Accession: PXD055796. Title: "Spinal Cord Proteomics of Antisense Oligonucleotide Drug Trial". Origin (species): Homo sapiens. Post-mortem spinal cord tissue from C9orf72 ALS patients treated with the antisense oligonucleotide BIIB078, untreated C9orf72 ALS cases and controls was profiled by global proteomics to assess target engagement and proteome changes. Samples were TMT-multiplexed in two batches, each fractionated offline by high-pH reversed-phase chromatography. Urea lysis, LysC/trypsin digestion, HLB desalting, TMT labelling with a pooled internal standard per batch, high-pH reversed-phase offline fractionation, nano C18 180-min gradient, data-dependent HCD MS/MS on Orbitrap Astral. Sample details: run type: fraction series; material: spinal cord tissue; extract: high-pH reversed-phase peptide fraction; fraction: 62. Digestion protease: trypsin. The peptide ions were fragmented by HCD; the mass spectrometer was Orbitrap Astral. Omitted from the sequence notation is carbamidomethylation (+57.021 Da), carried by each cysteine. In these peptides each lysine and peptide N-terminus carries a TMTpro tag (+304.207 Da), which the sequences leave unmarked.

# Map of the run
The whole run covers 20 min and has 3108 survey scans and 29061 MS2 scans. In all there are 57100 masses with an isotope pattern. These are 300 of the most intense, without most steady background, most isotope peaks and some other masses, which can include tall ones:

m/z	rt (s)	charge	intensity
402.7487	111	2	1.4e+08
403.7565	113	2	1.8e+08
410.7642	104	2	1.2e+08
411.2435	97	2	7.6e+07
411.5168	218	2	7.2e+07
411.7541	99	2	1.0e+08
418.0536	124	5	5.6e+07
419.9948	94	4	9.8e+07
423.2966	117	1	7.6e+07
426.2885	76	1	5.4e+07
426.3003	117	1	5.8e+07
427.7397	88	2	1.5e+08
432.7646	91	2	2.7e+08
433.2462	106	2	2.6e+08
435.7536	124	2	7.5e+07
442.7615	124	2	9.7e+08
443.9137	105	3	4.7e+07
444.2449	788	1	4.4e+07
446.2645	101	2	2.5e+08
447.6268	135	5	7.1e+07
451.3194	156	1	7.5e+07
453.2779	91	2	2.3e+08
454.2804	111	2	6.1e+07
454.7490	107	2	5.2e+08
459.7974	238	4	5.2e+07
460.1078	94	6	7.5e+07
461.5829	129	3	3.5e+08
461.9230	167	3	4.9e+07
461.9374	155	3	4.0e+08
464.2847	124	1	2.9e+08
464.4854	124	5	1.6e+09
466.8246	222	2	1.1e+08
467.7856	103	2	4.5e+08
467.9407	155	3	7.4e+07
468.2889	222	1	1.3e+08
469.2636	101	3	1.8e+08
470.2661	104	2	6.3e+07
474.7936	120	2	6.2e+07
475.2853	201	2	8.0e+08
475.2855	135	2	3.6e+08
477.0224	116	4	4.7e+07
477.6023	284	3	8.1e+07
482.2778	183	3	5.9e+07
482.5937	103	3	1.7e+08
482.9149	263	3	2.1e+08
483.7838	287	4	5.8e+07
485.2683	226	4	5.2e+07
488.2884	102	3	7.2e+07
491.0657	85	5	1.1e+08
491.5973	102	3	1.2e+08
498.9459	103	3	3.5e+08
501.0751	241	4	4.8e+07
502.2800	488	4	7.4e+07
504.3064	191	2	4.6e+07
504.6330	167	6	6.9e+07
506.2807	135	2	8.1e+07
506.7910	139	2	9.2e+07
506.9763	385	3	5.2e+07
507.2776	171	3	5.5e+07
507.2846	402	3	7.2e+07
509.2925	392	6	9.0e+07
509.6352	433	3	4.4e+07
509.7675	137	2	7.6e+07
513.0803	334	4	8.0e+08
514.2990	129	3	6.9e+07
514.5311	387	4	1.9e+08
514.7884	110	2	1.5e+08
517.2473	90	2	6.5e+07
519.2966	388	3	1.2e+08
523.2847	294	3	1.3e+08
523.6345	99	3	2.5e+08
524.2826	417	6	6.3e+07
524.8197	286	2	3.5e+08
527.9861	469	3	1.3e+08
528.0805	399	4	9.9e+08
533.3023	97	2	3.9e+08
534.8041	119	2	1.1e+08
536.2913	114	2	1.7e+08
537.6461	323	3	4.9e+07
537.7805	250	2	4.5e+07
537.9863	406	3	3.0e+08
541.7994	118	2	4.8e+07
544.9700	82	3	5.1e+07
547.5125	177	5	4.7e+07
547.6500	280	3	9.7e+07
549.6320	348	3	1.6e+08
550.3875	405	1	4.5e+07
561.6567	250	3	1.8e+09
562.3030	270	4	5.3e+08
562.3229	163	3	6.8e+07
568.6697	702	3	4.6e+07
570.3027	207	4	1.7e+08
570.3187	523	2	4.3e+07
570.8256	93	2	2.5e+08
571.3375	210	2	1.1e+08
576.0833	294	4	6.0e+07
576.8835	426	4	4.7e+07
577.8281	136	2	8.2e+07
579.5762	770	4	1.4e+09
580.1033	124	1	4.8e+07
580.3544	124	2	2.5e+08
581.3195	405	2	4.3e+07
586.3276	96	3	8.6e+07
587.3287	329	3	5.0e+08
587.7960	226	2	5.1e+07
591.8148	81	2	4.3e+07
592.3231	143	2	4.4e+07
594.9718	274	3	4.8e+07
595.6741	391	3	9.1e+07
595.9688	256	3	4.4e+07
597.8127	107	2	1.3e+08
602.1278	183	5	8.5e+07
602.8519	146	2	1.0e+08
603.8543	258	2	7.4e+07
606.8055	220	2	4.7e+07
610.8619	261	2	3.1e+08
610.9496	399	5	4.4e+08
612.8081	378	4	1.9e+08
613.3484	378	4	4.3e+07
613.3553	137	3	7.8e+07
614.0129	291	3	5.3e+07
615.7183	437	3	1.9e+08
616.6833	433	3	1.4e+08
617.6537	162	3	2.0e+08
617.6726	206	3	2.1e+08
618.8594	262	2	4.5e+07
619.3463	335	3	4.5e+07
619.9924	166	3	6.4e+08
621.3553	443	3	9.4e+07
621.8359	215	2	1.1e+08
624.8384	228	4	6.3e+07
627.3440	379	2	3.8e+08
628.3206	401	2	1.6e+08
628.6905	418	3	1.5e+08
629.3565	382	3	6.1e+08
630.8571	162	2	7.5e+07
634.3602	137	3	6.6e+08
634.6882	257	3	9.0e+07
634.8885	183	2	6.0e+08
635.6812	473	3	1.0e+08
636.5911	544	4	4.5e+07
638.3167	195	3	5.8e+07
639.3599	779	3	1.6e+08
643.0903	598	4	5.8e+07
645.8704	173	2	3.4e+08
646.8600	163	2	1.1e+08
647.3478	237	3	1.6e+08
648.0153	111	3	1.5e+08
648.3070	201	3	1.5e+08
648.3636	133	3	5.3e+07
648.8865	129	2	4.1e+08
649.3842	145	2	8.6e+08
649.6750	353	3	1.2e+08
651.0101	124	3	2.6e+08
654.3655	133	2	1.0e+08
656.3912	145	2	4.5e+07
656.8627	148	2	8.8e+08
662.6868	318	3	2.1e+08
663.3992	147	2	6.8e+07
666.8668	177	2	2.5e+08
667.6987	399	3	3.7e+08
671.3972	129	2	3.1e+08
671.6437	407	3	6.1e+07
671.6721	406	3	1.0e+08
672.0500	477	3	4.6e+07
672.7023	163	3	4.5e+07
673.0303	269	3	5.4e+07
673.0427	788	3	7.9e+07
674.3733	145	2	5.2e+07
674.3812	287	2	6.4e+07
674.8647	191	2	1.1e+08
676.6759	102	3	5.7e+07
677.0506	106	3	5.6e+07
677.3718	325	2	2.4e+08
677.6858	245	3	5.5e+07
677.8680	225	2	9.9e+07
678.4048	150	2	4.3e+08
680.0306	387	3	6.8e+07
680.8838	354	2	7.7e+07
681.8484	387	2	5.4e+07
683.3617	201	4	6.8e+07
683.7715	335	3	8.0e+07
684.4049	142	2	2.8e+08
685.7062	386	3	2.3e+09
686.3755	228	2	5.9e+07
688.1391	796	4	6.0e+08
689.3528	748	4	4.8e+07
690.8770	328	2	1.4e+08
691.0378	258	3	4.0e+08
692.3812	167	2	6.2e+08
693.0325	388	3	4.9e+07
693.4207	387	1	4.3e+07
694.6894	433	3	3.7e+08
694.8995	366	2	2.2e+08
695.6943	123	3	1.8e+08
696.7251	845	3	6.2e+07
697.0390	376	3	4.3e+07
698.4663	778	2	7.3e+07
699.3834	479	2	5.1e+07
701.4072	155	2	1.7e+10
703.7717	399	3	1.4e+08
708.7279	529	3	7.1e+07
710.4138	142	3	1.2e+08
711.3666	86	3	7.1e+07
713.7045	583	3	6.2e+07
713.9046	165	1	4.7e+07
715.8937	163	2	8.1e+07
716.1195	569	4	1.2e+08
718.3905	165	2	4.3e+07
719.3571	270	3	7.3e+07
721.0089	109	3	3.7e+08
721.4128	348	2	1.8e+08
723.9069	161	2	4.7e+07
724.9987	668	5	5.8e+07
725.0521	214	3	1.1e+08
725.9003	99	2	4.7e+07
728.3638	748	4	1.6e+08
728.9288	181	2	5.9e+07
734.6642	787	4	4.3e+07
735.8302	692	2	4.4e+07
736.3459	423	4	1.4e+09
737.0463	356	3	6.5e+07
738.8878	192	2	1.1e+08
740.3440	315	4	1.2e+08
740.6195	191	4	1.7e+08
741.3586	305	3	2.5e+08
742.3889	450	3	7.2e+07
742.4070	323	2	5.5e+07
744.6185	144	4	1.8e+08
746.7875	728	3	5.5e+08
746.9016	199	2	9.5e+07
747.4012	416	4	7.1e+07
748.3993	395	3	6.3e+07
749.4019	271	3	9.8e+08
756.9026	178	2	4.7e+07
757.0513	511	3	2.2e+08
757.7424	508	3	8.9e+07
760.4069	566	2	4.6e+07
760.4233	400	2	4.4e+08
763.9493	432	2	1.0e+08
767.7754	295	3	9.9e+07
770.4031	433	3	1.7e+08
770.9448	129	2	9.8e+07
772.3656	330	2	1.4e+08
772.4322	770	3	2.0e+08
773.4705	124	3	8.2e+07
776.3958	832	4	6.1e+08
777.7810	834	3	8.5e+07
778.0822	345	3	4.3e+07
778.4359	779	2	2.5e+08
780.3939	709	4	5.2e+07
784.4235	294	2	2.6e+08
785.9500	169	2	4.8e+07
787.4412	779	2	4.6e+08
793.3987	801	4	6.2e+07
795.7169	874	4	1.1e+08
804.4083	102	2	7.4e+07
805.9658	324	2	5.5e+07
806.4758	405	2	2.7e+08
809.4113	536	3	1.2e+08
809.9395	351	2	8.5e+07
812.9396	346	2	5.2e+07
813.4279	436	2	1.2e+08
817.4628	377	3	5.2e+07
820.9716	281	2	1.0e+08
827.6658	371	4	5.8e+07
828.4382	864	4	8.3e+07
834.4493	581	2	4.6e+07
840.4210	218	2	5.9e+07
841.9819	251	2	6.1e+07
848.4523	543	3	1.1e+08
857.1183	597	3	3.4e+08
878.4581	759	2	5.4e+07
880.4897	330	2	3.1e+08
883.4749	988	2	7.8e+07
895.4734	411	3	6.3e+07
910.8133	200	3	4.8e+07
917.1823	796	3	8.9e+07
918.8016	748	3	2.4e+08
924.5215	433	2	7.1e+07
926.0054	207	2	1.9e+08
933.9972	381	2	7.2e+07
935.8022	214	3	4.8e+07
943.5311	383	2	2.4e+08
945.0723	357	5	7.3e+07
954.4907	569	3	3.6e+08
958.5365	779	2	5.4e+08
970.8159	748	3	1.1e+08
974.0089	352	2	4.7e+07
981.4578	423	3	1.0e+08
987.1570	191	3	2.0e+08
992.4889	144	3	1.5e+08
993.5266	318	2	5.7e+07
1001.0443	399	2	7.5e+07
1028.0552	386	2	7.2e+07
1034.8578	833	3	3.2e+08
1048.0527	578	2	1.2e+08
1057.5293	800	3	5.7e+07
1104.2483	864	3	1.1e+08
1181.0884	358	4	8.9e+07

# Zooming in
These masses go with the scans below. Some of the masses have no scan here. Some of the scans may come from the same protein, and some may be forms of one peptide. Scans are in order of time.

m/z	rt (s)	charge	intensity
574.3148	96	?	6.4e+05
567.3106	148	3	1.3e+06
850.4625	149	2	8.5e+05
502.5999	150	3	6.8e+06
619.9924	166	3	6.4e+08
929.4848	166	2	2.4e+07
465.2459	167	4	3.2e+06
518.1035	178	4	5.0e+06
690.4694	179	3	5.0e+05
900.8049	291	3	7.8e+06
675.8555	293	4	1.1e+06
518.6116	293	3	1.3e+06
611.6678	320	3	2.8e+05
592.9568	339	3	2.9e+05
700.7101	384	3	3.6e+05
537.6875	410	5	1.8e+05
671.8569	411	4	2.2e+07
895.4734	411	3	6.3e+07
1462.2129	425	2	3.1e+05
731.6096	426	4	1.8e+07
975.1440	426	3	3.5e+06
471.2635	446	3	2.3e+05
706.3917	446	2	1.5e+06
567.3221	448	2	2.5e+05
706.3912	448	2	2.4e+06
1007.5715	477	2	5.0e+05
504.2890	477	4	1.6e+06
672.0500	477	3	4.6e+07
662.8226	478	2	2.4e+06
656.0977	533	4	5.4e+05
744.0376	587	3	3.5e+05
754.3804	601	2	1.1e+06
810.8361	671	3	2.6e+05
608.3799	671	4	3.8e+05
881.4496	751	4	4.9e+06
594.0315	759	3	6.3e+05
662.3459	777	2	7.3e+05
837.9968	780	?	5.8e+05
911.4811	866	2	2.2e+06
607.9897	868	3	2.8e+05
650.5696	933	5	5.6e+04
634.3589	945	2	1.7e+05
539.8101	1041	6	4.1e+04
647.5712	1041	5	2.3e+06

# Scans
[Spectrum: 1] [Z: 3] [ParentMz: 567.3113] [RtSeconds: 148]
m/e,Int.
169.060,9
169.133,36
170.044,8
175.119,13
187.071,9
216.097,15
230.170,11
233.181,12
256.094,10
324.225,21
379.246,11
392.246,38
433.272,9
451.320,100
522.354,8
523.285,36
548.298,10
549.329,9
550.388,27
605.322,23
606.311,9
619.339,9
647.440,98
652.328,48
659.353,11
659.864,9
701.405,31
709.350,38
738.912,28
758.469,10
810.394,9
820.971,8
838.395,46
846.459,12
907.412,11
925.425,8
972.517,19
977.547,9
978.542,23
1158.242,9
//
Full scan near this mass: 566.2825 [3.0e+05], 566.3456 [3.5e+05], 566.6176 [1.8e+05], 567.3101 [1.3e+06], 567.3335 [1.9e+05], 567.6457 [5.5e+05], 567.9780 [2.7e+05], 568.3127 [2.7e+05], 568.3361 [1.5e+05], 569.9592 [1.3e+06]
Rank 1: SMEGESQPVK [0.99]
Marked peaks:
| m/z | ion |
|---|---|
| 169.060 | internal EG-18 |
| 187.071 | internal EG |
| 216.097 | internal SQ |
| 324.225 | y3^2+ |
| 392.246 | b1 |
| 451.320 | y1 |
| 523.285 | b2 |
| 550.388 | y2 |
| 647.440 | y3 |
| 652.328 | b3 |
| 709.350 | b4 |
| 758.469 | y4-17 |
| 810.394 | a5 |
| 838.395 | b5 |
| 907.412 | b6-18 |
| 925.425 | b6 |

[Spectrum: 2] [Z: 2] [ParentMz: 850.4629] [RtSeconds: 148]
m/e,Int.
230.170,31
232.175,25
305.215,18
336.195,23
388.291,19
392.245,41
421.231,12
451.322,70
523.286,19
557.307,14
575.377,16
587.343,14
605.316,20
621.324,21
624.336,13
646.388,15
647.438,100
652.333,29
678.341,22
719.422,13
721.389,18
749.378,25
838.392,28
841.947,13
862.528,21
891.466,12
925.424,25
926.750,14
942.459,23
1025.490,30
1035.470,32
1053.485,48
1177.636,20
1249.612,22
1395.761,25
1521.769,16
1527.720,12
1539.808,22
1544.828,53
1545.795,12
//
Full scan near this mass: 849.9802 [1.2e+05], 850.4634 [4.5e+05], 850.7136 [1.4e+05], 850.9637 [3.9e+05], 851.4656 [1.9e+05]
The same neutral mass as scan 1, at another charge and at about the same time. The peaks in common include that scan's b1, b2, b3, b5, b6, y1 and y3.
Rank 1: SMEGESQPVK [0.99]
Marked peaks:
| m/z | ion |
|---|---|
| 305.215 | intact tag |
| 392.245 | b1 |
| 451.322 | y1 |
| 523.286 | b2 |
| 624.336 | a3 |
| 647.438 | y3 |
| 652.333 | b3 |
| 838.392 | b5 |
| 841.947 | precursor-17^2+ |
| 862.528 | y5 |
| 925.424 | b6 |
| 1025.490 | a7 |
| 1035.470 | b7-18 |
| 1053.485 | b7 |
| 1177.636 | y8 |
| 1249.612 | b9 |

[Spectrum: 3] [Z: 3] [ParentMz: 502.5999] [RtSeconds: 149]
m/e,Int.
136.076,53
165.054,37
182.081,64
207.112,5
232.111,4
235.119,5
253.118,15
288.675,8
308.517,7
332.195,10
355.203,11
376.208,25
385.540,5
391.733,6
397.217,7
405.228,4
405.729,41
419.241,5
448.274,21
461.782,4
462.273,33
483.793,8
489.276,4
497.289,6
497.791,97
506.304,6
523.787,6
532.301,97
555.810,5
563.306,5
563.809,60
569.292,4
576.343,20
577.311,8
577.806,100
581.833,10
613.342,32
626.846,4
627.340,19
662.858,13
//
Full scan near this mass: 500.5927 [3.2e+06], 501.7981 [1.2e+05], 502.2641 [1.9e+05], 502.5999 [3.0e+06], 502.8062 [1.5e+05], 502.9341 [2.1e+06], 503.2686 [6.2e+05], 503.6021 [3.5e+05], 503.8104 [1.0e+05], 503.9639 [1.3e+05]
Rank 1: RDPHLACVAY [0.99]
Marked peaks:
| m/z | ion |
|---|---|
| 136.076 | immonium Y |
| 182.081 | y1 |
| 235.119 | internal PH |
| 253.118 | y2 |
| 288.675 | b2^2+ |
| 397.217 | b4-17^2+ |
| 405.729 | b4^2+ |
| 419.241 | internal PHLA |
| 462.273 | b5^2+ |
| 489.276 | b6-17^2+ |
| 497.791 | b6^2+ |
| 569.292 | b7-17^2+ |
| 576.343 | b2 |
| 577.806 | b7^2+ |
| 627.340 | b8^2+ |
| 662.858 | b9^2+ |

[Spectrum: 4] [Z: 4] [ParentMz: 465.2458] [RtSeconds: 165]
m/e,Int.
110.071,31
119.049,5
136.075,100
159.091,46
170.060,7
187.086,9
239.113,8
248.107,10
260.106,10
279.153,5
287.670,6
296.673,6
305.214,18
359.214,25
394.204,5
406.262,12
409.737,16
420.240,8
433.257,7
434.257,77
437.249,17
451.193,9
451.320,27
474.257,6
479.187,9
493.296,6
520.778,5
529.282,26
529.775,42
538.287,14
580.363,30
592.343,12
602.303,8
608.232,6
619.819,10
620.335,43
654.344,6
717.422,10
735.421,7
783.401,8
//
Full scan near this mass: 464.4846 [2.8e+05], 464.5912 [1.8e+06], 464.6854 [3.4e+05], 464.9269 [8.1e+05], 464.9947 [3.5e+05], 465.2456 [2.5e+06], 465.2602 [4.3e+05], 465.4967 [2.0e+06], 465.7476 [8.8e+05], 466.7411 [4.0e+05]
Rank 1: EWYQETHEK [0.99]
Marked peaks:
| m/z | ion |
|---|---|
| 110.071 | immonium H |
| 136.075 | immonium Y |
| 159.091 | immonium W |
| 239.113 | internal TH |
| 305.214 | intact tag |
| 359.214 | y3^2+ |
| 406.262 | a1 |
| 409.737 | y4^2+ |
| 434.257 | b1 |
| 451.320 | y1 |
| 474.257 | y5^2+ |
| 529.282 | y6-18^2+ |
| 529.775 | y6-17^2+ |
| 538.287 | y6^2+ |
| 580.363 | y2 |
| 592.343 | a2 |
| 619.819 | y7^2+ |
| 620.335 | b2 |
| 717.422 | y3 |
| 783.401 | b3 |

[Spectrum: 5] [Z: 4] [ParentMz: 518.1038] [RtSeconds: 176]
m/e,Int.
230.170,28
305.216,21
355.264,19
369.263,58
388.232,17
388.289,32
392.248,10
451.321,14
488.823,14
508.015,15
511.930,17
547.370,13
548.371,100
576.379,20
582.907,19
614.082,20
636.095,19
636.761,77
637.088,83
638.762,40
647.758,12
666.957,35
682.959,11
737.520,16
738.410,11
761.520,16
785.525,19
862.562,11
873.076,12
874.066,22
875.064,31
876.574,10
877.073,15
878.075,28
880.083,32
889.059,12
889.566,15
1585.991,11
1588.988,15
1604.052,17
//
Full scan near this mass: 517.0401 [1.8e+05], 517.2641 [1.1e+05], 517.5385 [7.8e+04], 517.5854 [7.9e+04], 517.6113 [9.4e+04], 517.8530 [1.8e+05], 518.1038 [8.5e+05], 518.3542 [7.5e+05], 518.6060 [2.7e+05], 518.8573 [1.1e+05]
Rank 1: KPAALKPK [0.99]
Marked peaks:
| m/z | ion |
|---|---|
| 305.216 | intact tag |
| 369.263 | b1^2+ |
| 451.321 | y1 |
| 488.823 | b4^2+ |
| 508.015 | b6^3+ |
| 548.371 | y2 |
| 582.907 | y5^2+ |
| 666.957 | y7^2+ |
| 737.520 | b1 |
| 761.520 | b6^2+ |
| 785.525 | internal PAALK |

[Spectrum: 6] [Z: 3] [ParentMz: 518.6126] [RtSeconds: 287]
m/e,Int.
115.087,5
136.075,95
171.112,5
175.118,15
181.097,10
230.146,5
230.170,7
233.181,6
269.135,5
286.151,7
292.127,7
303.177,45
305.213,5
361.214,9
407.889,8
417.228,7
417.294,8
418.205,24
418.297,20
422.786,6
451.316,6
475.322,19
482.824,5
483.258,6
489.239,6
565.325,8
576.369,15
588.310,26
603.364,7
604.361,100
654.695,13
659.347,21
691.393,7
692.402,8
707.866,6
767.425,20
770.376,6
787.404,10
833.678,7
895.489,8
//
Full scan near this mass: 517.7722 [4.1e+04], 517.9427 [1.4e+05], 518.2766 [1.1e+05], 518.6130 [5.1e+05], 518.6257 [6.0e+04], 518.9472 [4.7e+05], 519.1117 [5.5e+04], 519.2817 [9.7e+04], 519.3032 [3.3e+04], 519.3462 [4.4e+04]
Rank 1: LGEYQAAVDGAR [0.99]
Marked peaks:
| m/z | ion |
|---|---|
| 136.075 | immonium Y |
| 171.112 | internal AV |
| 175.118 | y1 |
| 286.151 | y3-17 |
| 292.127 | internal YQ |
| 303.177 | y3 |
| 305.213 | intact tag |
| 418.205 | y4 |
| 418.297 | b1 |
| 475.322 | b2 |
| 576.369 | a3 |
| 588.310 | y6 |
| 604.361 | b3 |
| 659.347 | y7 |
| 767.425 | b4 |
| 770.376 | y8-17 |
| 787.404 | y8 |
| 895.489 | b5 |

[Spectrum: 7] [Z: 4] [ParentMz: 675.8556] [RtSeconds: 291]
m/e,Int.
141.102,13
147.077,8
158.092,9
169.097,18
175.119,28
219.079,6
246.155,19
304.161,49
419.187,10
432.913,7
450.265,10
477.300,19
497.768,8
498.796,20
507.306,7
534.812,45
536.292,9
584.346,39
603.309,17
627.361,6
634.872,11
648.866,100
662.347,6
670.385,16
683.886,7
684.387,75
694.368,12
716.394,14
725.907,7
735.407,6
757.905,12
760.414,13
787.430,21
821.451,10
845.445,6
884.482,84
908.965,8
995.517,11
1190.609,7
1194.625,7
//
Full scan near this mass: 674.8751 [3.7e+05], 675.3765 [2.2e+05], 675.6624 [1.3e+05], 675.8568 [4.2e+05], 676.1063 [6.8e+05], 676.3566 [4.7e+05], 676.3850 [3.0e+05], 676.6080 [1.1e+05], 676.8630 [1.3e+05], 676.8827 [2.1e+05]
Rank 1: KTDDVEAM(ox)SSQPALALDER [0.99]
Marked peaks:
| m/z | ion |
|---|---|
| 141.102 | internal PA-28 |
| 158.092 | y1-17 |
| 169.097 | internal PA |
| 175.119 | y1 |
| 219.079 | internal AM(ox) |
| 304.161 | y2 |
| 419.187 | y3 |
| 477.300 | b3^2+ |
| 497.768 | y9-18^2+ |
| 534.812 | b4^2+ |
| 584.346 | b5^2+ |
| 603.309 | y5 |
| 648.866 | b6^2+ |
| 684.387 | b7^2+ |
| 716.394 | y6 |
| 757.905 | b8^2+ |
| 787.430 | y7 |
| 884.482 | y8 |
| 908.965 | b11^2+ |
| 995.517 | y9-17 |
| 1190.609 | b17-17^2+ |

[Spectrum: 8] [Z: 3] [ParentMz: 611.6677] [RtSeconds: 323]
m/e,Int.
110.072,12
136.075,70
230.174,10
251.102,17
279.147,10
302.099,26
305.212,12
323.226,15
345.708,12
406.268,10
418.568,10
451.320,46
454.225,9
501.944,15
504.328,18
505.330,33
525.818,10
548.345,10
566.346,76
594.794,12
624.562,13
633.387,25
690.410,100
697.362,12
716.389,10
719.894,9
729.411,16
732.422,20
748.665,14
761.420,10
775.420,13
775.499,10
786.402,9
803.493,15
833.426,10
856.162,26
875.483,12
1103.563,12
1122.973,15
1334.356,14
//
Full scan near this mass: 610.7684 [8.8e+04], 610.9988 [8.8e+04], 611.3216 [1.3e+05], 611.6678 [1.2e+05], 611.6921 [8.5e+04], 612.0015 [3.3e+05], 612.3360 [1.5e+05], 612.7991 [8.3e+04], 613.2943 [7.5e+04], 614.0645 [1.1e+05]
Rank 1: TVQGIADDYDK [0.99]
Marked peaks:
| m/z | ion |
|---|---|
| 136.075 | immonium Y |
| 302.099 | internal ADD |
| 305.212 | intact tag |
| 451.320 | y1 |
| 505.330 | b2 |
| 566.346 | y2 |
| 633.387 | b3 |
| 690.410 | b4 |
| 729.411 | y3 |
| 775.499 | a5 |
| 803.493 | b5 |

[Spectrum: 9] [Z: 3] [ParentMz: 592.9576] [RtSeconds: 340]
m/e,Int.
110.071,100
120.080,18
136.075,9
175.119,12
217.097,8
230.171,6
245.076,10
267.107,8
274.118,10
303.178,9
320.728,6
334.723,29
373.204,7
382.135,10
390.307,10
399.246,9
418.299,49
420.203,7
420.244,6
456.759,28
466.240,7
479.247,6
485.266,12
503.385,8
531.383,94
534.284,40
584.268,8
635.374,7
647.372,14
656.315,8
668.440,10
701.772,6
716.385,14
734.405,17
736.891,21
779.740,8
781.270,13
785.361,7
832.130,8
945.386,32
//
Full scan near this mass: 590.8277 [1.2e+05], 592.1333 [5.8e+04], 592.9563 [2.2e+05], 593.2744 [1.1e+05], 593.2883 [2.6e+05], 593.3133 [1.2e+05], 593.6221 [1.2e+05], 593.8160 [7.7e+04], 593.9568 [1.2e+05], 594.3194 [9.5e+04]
Rank 1: DLETGTCIYMNR [0.25]
Marked peaks:
| m/z | ion |
|---|---|
| 136.075 | immonium Y |
| 175.119 | y1 |
| 420.203 | y3 |
| 420.244 | b1 |

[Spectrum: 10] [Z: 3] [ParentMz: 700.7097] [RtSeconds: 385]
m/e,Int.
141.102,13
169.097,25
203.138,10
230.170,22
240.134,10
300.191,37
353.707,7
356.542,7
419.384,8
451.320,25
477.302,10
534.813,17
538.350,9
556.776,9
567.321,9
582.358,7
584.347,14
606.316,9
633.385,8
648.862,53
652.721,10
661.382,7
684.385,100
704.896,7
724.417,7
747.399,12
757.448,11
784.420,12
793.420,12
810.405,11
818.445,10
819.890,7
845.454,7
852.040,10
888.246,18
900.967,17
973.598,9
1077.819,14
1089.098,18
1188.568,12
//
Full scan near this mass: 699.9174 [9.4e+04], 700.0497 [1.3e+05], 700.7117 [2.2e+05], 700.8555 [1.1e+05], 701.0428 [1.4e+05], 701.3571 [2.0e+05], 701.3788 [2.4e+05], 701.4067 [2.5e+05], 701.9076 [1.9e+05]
Against scan 7, this peptide measures about 600.29 Da lighter. The peaks in common include that scan's b3^2+, b4^2+, b5^2+, b6^2+ and b7^2+.
Rank 1: KTDDVEAMSSQPAL [0.99]
Marked peaks:
| m/z | ion |
|---|---|
| 141.102 | internal PA-28 |
| 169.097 | internal PA |
| 203.138 | y2 |
| 300.191 | y3 |
| 477.302 | b3^2+ |
| 534.813 | b4^2+ |
| 584.347 | b5^2+ |
| 648.862 | b6^2+ |
| 684.385 | b7^2+ |
| 784.420 | b9-18^2+ |
| 793.420 | b9^2+ |
| 900.967 | b11^2+ |

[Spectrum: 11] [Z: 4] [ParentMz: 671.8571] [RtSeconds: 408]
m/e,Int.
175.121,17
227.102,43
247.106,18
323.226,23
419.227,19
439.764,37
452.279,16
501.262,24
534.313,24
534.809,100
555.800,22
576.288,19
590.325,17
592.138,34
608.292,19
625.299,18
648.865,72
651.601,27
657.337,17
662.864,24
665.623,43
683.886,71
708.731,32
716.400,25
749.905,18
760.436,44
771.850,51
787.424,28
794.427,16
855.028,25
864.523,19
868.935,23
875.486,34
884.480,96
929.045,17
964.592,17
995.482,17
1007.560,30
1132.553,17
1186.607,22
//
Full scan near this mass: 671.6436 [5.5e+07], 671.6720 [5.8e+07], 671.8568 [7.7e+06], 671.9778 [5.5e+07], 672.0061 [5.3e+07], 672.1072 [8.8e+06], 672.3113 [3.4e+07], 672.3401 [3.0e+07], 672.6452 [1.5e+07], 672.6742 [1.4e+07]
Compared with scan 7, the neutral mass is about 15.99 Da lighter. Shared peaks include scan 7's b4^2+, b6^2+, y1, y6, y7 and y8. Moved by the same mass, divided by the ion's charge: scan 7's b8^2+ to 749.905.
Rank 1: KTDDVEAMSSQPALALDER [0.90]
Marked peaks:
| m/z | ion |
|---|---|
| 175.121 | y1 |
| 534.809 | b4^2+ |
| 648.865 | b6^2+ |
| 716.400 | y6 |
| 749.905 | b8^2+ |
| 787.424 | y7 |
| 884.480 | y8 |
| 1186.607 | y11 |

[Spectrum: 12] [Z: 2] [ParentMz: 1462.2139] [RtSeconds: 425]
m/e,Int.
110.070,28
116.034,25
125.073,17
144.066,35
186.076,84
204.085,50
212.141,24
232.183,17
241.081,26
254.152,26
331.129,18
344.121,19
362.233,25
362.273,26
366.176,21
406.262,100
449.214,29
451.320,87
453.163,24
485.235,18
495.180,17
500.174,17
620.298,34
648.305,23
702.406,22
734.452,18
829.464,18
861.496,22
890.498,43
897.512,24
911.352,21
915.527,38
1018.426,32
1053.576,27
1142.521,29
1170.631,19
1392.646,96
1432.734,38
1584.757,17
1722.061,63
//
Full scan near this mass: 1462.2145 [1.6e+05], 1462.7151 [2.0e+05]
Rank 1: TPQASTYSYETSDLCYTAEK [0.90]
Marked peaks:
| m/z | ion |
|---|---|
| 406.262 | b1 |
| 451.320 | y1 |
| 485.235 | internal PQAST |
| 702.406 | b4 |
| 890.498 | b6 |
| 897.512 | y5-18 |
| 915.527 | y5 |
| 1170.631 | y7-18 |

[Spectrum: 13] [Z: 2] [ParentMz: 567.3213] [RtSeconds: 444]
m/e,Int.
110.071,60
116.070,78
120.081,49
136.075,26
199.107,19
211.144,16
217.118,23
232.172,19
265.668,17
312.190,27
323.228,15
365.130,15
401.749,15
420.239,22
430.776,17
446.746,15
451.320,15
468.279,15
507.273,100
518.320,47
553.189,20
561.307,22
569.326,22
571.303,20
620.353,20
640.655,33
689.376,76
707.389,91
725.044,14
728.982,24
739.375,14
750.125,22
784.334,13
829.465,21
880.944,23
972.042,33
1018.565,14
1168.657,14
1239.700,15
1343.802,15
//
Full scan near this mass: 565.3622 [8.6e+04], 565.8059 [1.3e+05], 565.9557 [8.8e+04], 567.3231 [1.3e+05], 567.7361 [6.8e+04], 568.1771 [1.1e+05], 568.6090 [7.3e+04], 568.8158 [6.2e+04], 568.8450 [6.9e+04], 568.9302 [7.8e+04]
Rank 1: SDISPLTP [0.99]
Marked peaks:
| m/z | ion |
|---|---|
| 116.070 | y1 |
| 199.107 | y2-18 |
| 217.118 | y2 |
| 312.190 | y3-18 |
| 507.273 | b2 |
| 620.353 | b3 |
| 689.376 | b4-18 |
| 707.389 | b4 |
| 1018.565 | b7 |

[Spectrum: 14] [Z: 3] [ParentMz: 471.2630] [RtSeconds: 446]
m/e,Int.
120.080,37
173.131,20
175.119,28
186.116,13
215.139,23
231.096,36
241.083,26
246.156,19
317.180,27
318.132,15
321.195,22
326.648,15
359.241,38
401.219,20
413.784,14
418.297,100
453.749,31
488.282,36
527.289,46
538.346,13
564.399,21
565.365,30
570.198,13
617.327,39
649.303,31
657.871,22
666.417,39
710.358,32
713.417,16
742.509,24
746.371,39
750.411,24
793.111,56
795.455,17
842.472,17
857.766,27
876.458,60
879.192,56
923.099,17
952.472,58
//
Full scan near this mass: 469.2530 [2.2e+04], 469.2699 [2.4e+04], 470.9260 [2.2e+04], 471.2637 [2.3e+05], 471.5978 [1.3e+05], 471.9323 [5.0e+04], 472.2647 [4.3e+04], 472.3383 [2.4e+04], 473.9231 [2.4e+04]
Rank 1: LFTEEELAR [0.99]
Marked peaks:
| m/z | ion |
|---|---|
| 120.080 | immonium F |
| 175.119 | y1 |
| 246.156 | y2 |
| 359.241 | y3 |
| 418.297 | b1 |
| 488.282 | y4 |
| 565.365 | b2 |
| 617.327 | y5 |
| 666.417 | b3 |
| 746.371 | y6 |
| 795.455 | b4 |

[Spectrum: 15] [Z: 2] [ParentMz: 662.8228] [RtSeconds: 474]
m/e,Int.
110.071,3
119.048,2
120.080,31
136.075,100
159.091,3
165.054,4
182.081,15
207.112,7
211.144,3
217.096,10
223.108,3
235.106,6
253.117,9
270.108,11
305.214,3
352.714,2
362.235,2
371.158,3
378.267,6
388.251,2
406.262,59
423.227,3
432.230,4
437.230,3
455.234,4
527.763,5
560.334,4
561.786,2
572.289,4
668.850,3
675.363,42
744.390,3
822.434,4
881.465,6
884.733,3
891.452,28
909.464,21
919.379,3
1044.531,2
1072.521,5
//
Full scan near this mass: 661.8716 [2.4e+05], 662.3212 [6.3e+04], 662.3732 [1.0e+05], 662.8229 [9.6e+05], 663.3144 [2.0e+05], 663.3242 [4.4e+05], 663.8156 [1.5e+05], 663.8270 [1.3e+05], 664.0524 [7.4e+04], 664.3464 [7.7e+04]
Rank 1: TPGDFSYAY [0.99]
Marked peaks:
| m/z | ion |
|---|---|
| 120.080 | immonium F |
| 136.075 | immonium Y |
| 182.081 | y1 |
| 235.106 | y2-18 |
| 253.117 | y2 |
| 270.108 | internal PGD |
| 305.214 | intact tag |
| 378.267 | a1 |
| 406.262 | b1 |
| 560.334 | b3 |
| 675.363 | b4 |
| 822.434 | b5 |
| 881.465 | a6 |
| 891.452 | b6-18 |
| 909.464 | b6 |
| 919.379 | y8 |
| 1044.531 | a7 |
| 1072.521 | b7 |

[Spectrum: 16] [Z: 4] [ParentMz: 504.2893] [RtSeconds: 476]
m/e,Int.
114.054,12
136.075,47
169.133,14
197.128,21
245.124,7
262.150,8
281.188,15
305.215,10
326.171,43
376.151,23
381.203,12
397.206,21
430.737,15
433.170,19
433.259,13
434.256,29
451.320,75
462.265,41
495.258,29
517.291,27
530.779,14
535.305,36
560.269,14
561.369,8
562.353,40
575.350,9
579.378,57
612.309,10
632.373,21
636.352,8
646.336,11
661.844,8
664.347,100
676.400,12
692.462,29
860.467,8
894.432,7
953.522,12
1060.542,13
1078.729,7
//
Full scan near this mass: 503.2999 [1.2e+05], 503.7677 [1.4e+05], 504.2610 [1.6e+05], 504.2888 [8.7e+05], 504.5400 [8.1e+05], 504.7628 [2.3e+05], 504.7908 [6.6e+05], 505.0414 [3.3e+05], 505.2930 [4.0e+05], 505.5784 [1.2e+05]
Rank 1: ETEPVEAYVIQK [0.99]
Marked peaks:
| m/z | ion |
|---|---|
| 136.075 | immonium Y |
| 169.133 | internal PV-28 |
| 197.128 | internal PV |
| 305.215 | intact tag |
| 326.171 | internal EPV |
| 397.206 | internal PVEA |
| 434.256 | b1 |
| 451.320 | y1 |
| 517.291 | b2-18 |
| 535.305 | b2 |
| 560.269 | internal PVEAY |
| 561.369 | y2-18 |
| 562.353 | y2-17 |
| 579.378 | y2 |
| 636.352 | a3 |
| 646.336 | b3-18 |
| 664.347 | b3 |
| 692.462 | y3 |
| 860.467 | b5 |
| 1060.542 | b7 |

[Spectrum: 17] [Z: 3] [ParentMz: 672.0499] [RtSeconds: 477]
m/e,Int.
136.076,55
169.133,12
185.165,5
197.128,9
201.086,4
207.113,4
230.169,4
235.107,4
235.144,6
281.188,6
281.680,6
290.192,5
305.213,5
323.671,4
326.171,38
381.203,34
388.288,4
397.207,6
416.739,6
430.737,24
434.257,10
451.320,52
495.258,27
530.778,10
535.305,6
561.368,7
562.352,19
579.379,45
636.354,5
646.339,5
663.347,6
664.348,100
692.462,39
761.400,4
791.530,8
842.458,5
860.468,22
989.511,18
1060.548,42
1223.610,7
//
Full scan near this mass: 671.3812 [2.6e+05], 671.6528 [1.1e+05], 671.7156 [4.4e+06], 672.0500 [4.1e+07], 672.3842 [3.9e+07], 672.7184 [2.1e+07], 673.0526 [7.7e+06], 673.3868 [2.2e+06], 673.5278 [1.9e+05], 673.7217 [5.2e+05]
Same neutral mass as scan 16, in a different charge state and at about the same time. The peaks in common include that scan's b1, b2, b3, b5, b7, y1, y2 and y3.
Rank 1: ETEPVEAYVIQK [0.99]
Marked peaks:
| m/z | ion |
|---|---|
| 136.076 | immonium Y |
| 169.133 | internal PV-28 |
| 197.128 | internal PV |
| 201.086 | internal EA |
| 207.113 | internal AY-28 |
| 235.107 | internal AY |
| 281.680 | y2-17^2+ |
| 290.192 | y2^2+ |
| 305.213 | intact tag |
| 326.171 | internal EPV |
| 397.207 | internal PVEA |
| 434.257 | b1 |
| 451.320 | y1 |
| 535.305 | b2 |
| 561.368 | y2-18 |
| 562.352 | y2-17 |
| 579.379 | y2 |
| 636.354 | a3 |
| 646.339 | b3-18 |
| 664.348 | b3 |
| 692.462 | y3 |
| 761.400 | b4 |
| 791.530 | y4 |
| 842.458 | b5-18 |
| 860.468 | b5 |
| 989.511 | b6 |
| 1060.548 | b7 |
| 1223.610 | b8 |

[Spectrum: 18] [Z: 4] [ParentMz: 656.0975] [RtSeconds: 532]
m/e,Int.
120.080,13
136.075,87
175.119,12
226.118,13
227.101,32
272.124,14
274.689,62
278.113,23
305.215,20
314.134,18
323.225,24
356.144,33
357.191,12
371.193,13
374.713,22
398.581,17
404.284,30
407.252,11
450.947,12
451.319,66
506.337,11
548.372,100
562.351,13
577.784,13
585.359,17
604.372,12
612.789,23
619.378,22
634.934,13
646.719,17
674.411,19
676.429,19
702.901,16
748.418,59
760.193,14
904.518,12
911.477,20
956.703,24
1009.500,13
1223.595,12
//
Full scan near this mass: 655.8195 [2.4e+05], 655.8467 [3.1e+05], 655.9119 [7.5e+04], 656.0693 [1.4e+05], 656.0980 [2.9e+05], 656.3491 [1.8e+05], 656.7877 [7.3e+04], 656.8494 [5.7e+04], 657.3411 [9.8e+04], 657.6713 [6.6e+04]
Rank 1: VTNEYNESLLYSPEEPK at M+1 [0.90]
Marked peaks:
| m/z | ion |
|---|---|
| 136.075 | immonium Y |
| 227.101 | internal PE |
| 274.689 | y2^2+ |
| 278.113 | internal YN |
| 305.215 | intact tag |
| 314.134 | internal SPE |
| 356.144 | internal PEE |
| 404.284 | b1 |
| 451.319 | y1 |
| 548.372 | y2 |
| 619.378 | b3 |
| 748.418 | b4 |
| 911.477 | b5 |
| 1223.595 | b8-18 |

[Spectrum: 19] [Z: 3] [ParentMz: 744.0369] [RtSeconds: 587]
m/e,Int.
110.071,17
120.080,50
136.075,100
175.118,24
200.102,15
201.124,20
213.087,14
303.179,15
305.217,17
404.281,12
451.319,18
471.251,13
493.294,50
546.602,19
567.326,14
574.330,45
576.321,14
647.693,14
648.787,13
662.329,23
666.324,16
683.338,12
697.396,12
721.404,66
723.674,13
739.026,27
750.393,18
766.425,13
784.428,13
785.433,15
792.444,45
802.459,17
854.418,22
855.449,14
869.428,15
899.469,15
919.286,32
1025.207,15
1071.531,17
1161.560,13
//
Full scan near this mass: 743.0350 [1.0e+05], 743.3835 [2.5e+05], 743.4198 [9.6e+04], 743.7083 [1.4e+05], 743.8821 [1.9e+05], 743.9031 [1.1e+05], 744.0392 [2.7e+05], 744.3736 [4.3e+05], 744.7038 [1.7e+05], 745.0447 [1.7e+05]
Rank 1: TSIDAYDNFDN(-nh3)ISLAQR [0.70]
Marked peaks:
| m/z | ion |
|---|---|
| 120.080 | immonium F |
| 136.075 | immonium Y |
| 175.118 | y1 |
| 200.102 | internal AQ |
| 201.124 | internal SI |
| 303.179 | y2 |
| 493.294 | b2 |
| 574.330 | y5 |
| 721.404 | b4 |
| 766.425 | y7-18 |
| 784.428 | y7 |
| 792.444 | b5 |
| 899.469 | y8 |

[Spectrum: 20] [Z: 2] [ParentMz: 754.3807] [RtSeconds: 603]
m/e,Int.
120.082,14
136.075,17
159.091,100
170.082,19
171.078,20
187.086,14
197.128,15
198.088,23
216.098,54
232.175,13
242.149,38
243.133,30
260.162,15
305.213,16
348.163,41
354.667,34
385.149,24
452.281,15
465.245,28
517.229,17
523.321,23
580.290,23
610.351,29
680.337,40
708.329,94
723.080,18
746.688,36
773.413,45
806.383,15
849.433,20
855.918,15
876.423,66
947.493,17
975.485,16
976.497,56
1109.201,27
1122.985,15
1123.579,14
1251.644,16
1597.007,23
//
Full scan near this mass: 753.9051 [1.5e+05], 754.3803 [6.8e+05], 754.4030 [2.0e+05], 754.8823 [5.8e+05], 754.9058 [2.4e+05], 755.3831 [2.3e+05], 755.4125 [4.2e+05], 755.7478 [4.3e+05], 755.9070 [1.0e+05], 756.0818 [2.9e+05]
Rank 1: CNEPAVWSQL [0.99]
Marked peaks:
| m/z | ion |
|---|---|
| 159.091 | immonium W |
| 242.149 | y2-18 |
| 243.133 | y2-17 |
| 260.162 | y2 |
| 305.213 | intact tag |
| 465.245 | b1 |
| 680.337 | a3 |
| 708.329 | b3 |
| 876.423 | b5 |
| 947.493 | a6 |
| 975.485 | b6 |

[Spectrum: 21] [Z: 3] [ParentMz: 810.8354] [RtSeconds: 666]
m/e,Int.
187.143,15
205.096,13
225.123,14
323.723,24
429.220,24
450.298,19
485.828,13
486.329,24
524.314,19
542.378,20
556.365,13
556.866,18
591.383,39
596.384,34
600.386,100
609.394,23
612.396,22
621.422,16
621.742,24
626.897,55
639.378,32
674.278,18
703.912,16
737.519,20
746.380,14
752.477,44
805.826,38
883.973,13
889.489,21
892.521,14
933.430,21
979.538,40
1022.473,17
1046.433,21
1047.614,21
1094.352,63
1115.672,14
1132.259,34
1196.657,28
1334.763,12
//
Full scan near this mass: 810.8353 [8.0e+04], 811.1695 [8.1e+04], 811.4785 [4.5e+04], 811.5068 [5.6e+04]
Rank 1: KYVISAIPPTLGMK [0.45]
Marked peaks:
| m/z | ion |
|---|---|
| 524.314 | y7^2+ |
| 556.866 | b4^2+ |
| 591.383 | b5-18^2+ |
| 600.386 | b5^2+ |
| 626.897 | b6-18^2+ |
| 639.378 | y3 |
| 737.519 | b1 |
| 752.477 | y4 |
| 1047.614 | y7 |

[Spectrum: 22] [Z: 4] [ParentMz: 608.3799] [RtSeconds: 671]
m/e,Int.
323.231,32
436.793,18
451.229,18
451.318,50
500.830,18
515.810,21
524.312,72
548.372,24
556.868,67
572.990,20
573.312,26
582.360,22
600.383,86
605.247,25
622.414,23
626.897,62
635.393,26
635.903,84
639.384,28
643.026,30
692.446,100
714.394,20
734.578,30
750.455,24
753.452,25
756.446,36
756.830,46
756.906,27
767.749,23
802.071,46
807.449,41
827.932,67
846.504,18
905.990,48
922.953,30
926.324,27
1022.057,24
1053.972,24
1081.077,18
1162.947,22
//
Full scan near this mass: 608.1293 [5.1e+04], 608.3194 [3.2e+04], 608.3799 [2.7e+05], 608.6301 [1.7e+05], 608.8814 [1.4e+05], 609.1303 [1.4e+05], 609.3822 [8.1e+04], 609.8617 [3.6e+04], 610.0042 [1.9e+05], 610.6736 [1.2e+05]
Rank 1: KYVISAIPPTLGMK [0.99]
Marked peaks:
| m/z | ion |
|---|---|
| 451.318 | y1 |
| 524.312 | y7^2+ |
| 556.868 | b4^2+ |
| 582.360 | y2 |
| 600.383 | b5^2+ |
| 626.897 | b6-18^2+ |
| 635.903 | b6^2+ |
| 639.384 | y3 |
| 692.446 | b7^2+ |

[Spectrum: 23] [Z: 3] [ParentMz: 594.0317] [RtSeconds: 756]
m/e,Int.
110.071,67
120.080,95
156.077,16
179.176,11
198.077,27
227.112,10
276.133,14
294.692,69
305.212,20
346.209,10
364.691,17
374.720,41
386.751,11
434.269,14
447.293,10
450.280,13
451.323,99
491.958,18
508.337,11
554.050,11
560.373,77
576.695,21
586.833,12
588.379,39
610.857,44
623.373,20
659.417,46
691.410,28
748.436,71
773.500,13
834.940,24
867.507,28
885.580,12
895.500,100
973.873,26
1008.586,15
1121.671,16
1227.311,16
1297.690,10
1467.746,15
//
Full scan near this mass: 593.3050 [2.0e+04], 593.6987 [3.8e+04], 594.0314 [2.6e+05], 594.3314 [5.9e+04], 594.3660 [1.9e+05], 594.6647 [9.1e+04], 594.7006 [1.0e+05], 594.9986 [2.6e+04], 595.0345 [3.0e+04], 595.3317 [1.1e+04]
Rank 1: AAIMGFILAHK [0.99]
Marked peaks:
| m/z | ion |
|---|---|
| 110.071 | immonium H |
| 120.080 | immonium F |
| 294.692 | y2^2+ |
| 305.212 | intact tag |
| 386.751 | y4^2+ |
| 447.293 | b2 |
| 451.323 | y1 |
| 560.373 | b3 |
| 588.379 | y2 |
| 610.857 | y8^2+ |
| 659.417 | y3 |
| 691.410 | b4 |
| 748.436 | b5 |
| 867.507 | a6 |
| 885.580 | y5 |
| 895.500 | b6 |
| 1008.586 | b7 |
| 1121.671 | b8 |

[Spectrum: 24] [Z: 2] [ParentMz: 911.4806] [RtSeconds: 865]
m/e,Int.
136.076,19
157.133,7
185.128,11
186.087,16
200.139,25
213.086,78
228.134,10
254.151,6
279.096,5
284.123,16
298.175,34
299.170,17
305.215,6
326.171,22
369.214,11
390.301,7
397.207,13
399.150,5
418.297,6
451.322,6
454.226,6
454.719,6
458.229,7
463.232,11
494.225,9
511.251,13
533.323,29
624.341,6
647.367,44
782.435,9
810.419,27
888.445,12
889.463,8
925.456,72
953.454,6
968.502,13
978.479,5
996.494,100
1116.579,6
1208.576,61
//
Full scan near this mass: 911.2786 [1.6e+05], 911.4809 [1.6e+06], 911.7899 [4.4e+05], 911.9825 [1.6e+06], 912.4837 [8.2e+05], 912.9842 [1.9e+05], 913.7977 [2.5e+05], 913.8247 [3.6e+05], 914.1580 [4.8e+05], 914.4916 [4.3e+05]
Rank 1: LDNYDAPDIANIAI [0.99]
Marked peaks:
| m/z | ion |
|---|---|
| 136.076 | immonium Y |
| 185.128 | y2-18 |
| 186.087 | internal AN |
| 200.139 | internal NI-28 |
| 213.086 | internal PD |
| 228.134 | internal NI |
| 279.096 | internal YD |
| 284.123 | internal DAP |
| 299.170 | internal IAN |
| 305.215 | intact tag |
| 326.171 | internal PDI |
| 390.301 | a1 |
| 397.207 | internal APDI |
| 399.150 | internal DAPD |
| 418.297 | b1 |
| 511.251 | internal PDIAN |
| 533.323 | b2 |
| 647.367 | b3 |
| 925.456 | b5 |
| 968.502 | a6 |
| 978.479 | b6-18 |
| 996.494 | b6 |
| 1208.576 | b8 |

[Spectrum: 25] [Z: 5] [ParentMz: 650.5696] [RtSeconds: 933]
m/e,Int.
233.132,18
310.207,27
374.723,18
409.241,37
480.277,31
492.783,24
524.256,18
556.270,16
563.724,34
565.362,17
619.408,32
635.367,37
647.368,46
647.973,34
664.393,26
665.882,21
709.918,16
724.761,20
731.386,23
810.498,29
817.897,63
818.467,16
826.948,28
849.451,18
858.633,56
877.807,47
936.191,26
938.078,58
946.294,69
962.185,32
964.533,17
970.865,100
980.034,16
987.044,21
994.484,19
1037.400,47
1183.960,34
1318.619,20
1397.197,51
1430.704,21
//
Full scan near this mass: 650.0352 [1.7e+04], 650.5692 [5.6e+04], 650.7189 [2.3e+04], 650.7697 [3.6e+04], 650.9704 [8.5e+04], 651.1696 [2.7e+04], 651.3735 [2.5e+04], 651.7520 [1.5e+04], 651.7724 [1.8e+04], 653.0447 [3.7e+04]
Rank 1: AAEAVAAAVGTGATTAAVM(ox)AAAGIAAIGPAK [0.60]
Marked peaks:
| m/z | ion |
|---|---|
| 310.207 | y3^2+ |
| 619.408 | y3 |
| 647.368 | b4 |
| 980.034 | y19-17^2+ |

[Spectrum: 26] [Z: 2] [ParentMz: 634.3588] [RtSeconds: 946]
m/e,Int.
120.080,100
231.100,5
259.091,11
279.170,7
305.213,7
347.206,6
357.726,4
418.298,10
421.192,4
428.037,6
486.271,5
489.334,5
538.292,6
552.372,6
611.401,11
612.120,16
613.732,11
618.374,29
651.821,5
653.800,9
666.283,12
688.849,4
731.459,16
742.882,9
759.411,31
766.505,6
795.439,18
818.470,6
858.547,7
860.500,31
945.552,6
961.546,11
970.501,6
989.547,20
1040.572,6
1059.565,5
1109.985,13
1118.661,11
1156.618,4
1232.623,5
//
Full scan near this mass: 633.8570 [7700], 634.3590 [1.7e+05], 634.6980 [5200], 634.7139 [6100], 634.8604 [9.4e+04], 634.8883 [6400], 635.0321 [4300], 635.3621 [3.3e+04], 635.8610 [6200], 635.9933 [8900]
Rank 1: LAELEEFI [0.99]
Marked peaks:
| m/z | ion |
|---|---|
| 120.080 | immonium F |
| 259.091 | internal EE |
| 279.170 | y2 |
| 305.213 | intact tag |
| 418.298 | b1 |
| 489.334 | b2 |
| 618.374 | b3 |
| 731.459 | b4 |
| 860.500 | b5 |
| 961.546 | a6 |
| 989.547 | b6 |

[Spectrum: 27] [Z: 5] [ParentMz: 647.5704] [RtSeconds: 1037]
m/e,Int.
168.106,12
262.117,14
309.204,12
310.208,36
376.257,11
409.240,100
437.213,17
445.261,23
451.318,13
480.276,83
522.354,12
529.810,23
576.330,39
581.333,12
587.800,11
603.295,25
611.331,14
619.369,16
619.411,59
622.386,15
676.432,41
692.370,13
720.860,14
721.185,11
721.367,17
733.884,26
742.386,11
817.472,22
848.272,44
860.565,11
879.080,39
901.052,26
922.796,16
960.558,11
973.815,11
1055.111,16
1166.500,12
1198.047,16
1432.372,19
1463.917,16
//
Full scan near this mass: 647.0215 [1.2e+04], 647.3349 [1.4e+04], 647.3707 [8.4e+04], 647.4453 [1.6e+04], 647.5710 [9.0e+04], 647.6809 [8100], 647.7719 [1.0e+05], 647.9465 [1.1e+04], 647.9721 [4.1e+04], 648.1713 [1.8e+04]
Rank 1: AAEAVAAAVGTGATTAAVMAAAGIAAIGPAK at M+1 [0.90]
Marked peaks:
| m/z | ion |
|---|---|
| 310.208 | y3^2+ |
| 376.257 | b1 |
| 451.318 | y1 |
| 522.354 | y2 |
| 576.330 | b3 |
| 619.411 | y3 |
| 622.386 | y11^2+ |
| 676.432 | y4 |
| 817.472 | b6 |

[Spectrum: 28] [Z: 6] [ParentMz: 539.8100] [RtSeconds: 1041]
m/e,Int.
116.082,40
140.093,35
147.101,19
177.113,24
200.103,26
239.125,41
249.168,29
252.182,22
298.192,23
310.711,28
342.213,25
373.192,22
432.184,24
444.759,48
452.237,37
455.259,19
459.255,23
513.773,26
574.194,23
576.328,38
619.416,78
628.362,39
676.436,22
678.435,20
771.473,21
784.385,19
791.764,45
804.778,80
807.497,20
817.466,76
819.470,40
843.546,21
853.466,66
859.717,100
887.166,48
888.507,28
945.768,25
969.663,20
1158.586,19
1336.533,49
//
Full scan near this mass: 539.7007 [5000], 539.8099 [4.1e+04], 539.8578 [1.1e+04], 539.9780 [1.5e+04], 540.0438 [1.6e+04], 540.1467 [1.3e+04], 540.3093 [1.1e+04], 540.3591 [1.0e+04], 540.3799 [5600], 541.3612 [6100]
Rank 1: AAEAVAAAVGTGATTAAVMAAAGIAAIGPAK at M+1 [0.60]
Marked peaks:
| m/z | ion |
|---|---|
| 576.328 | b3 |
| 619.416 | y3 |
| 676.436 | y4 |
| 817.466 | b6 |
| 888.507 | b7 |

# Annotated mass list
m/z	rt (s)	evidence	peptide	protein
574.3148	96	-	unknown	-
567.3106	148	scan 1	SMEGESQPVK	CLTC
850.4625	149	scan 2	SMEGESQPVK	CLTC
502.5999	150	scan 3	RDPHLACVAY	CLTC (or a close relative)
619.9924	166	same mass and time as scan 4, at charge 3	EWYQETHEK	MAP1B
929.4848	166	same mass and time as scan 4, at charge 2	EWYQETHEK	MAP1B
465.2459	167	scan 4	EWYQETHEK	MAP1B
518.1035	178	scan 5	KPAALKPK	MAP1B
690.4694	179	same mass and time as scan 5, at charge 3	KPAALKPK	MAP1B
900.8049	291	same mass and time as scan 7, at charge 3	KTDDVEAM(ox)SSQPALALDER	MAP1B
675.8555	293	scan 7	KTDDVEAM(ox)SSQPALALDER	MAP1B
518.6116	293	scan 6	LGEYQAAVDGAR	CLTC
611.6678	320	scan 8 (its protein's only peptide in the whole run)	TVQGIADDYDK	EIF1B (or a close relative) (rests on one peptide)
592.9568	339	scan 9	DLETGTCIYMNR (only a guess)	CLTC, if the peptide is right
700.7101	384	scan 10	KTDDVEAMSSQPAL	MAP1B
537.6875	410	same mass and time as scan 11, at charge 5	KTDDVEAMSSQPALALDER	MAP1B
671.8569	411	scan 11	KTDDVEAMSSQPALALDER	MAP1B
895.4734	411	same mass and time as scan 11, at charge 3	KTDDVEAMSSQPALALDER	MAP1B
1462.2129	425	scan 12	TPQASTYSYETSDLCYTAEK	MAP1B
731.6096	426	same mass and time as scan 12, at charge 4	TPQASTYSYETSDLCYTAEK	MAP1B
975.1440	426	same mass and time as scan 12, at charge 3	TPQASTYSYETSDLCYTAEK	MAP1B
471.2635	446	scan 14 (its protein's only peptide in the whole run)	LFTEEELAR	NENF (rests on one peptide)
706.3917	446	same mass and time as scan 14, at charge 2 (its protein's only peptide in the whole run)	LFTEEELAR	NENF (rests on one peptide)
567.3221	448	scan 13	SDISPLTP	MAP1B
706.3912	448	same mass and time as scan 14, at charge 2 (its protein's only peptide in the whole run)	LFTEEELAR	NENF (rests on one peptide)
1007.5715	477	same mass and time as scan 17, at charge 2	ETEPVEAYVIQK	MAP1B
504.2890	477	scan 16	ETEPVEAYVIQK	MAP1B
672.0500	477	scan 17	ETEPVEAYVIQK	MAP1B
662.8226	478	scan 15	TPGDFSYAY	MAP1B
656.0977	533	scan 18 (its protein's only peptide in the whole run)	VTNEYNESLLYSPEEPK at M+1	NADK2 (rests on one peptide)
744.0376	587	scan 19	TSIDAYDNFDN(-nh3)ISLAQR (uncertain)	CLTC, if the peptide is right
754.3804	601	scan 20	CNEPAVWSQL	CLTC (or a close relative)
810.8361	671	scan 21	KYVISAIPPTLGMK (only a guess)	MAOB, if the peptide is right
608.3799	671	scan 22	KYVISAIPPTLGMK	MAOB
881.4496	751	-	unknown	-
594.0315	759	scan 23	AAIMGFILAHK	MAOB
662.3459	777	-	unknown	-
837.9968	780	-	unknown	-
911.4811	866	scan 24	LDNYDAPDIANIAI	CLTC
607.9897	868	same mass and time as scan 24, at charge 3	LDNYDAPDIANIAI	CLTC
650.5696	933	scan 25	AAEAVAAAVGTGATTAAVM(ox)AAAGIAAIGPAK (uncertain)	MAP1B, if the peptide is right
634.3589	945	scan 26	LAELEEFI	CLTC
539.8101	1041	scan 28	AAEAVAAAVGTGATTAAVMAAAGIAAIGPAK at M+1 (uncertain)	MAP1B, if the peptide is right
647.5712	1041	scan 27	AAEAVAAAVGTGATTAAVMAAAGIAAIGPAK at M+1	MAP1B

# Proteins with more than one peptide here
- Scans 1, 2, 3, 6, 20, 24 and 26: 6 peptides of Clathrin heavy chain 1 (CLTC, Q00610). These scans cover residues 131-140, 912-921, 1047-1060, 1102-1111, 1183-1190 and 1234-1245 of its 1675 residues. 2 of the peptides could also come from a close relative. Scans 9 and 19 may belong here too.
- Scans 4, 5, 7, 10, 11, 12, 13, 15, 16, 17 and 27: 9 peptides of Microtubule-associated protein 1B (MAP1B, P46821). These scans cover residues 751-758, 791-821, 869-880, 1477-1495, 1782-1789, 1864-1872, 2051-2070 and 2431-2439 of its 2468 residues. Scans 25 and 28 may belong here too.
- Scans 22 and 23: 2 peptides of Amine oxidase [flavin-containing] B (MAOB, P27338). These scans cover residues 258-271 and 338-348 of its 520 residues. Scan 21 may belong here too.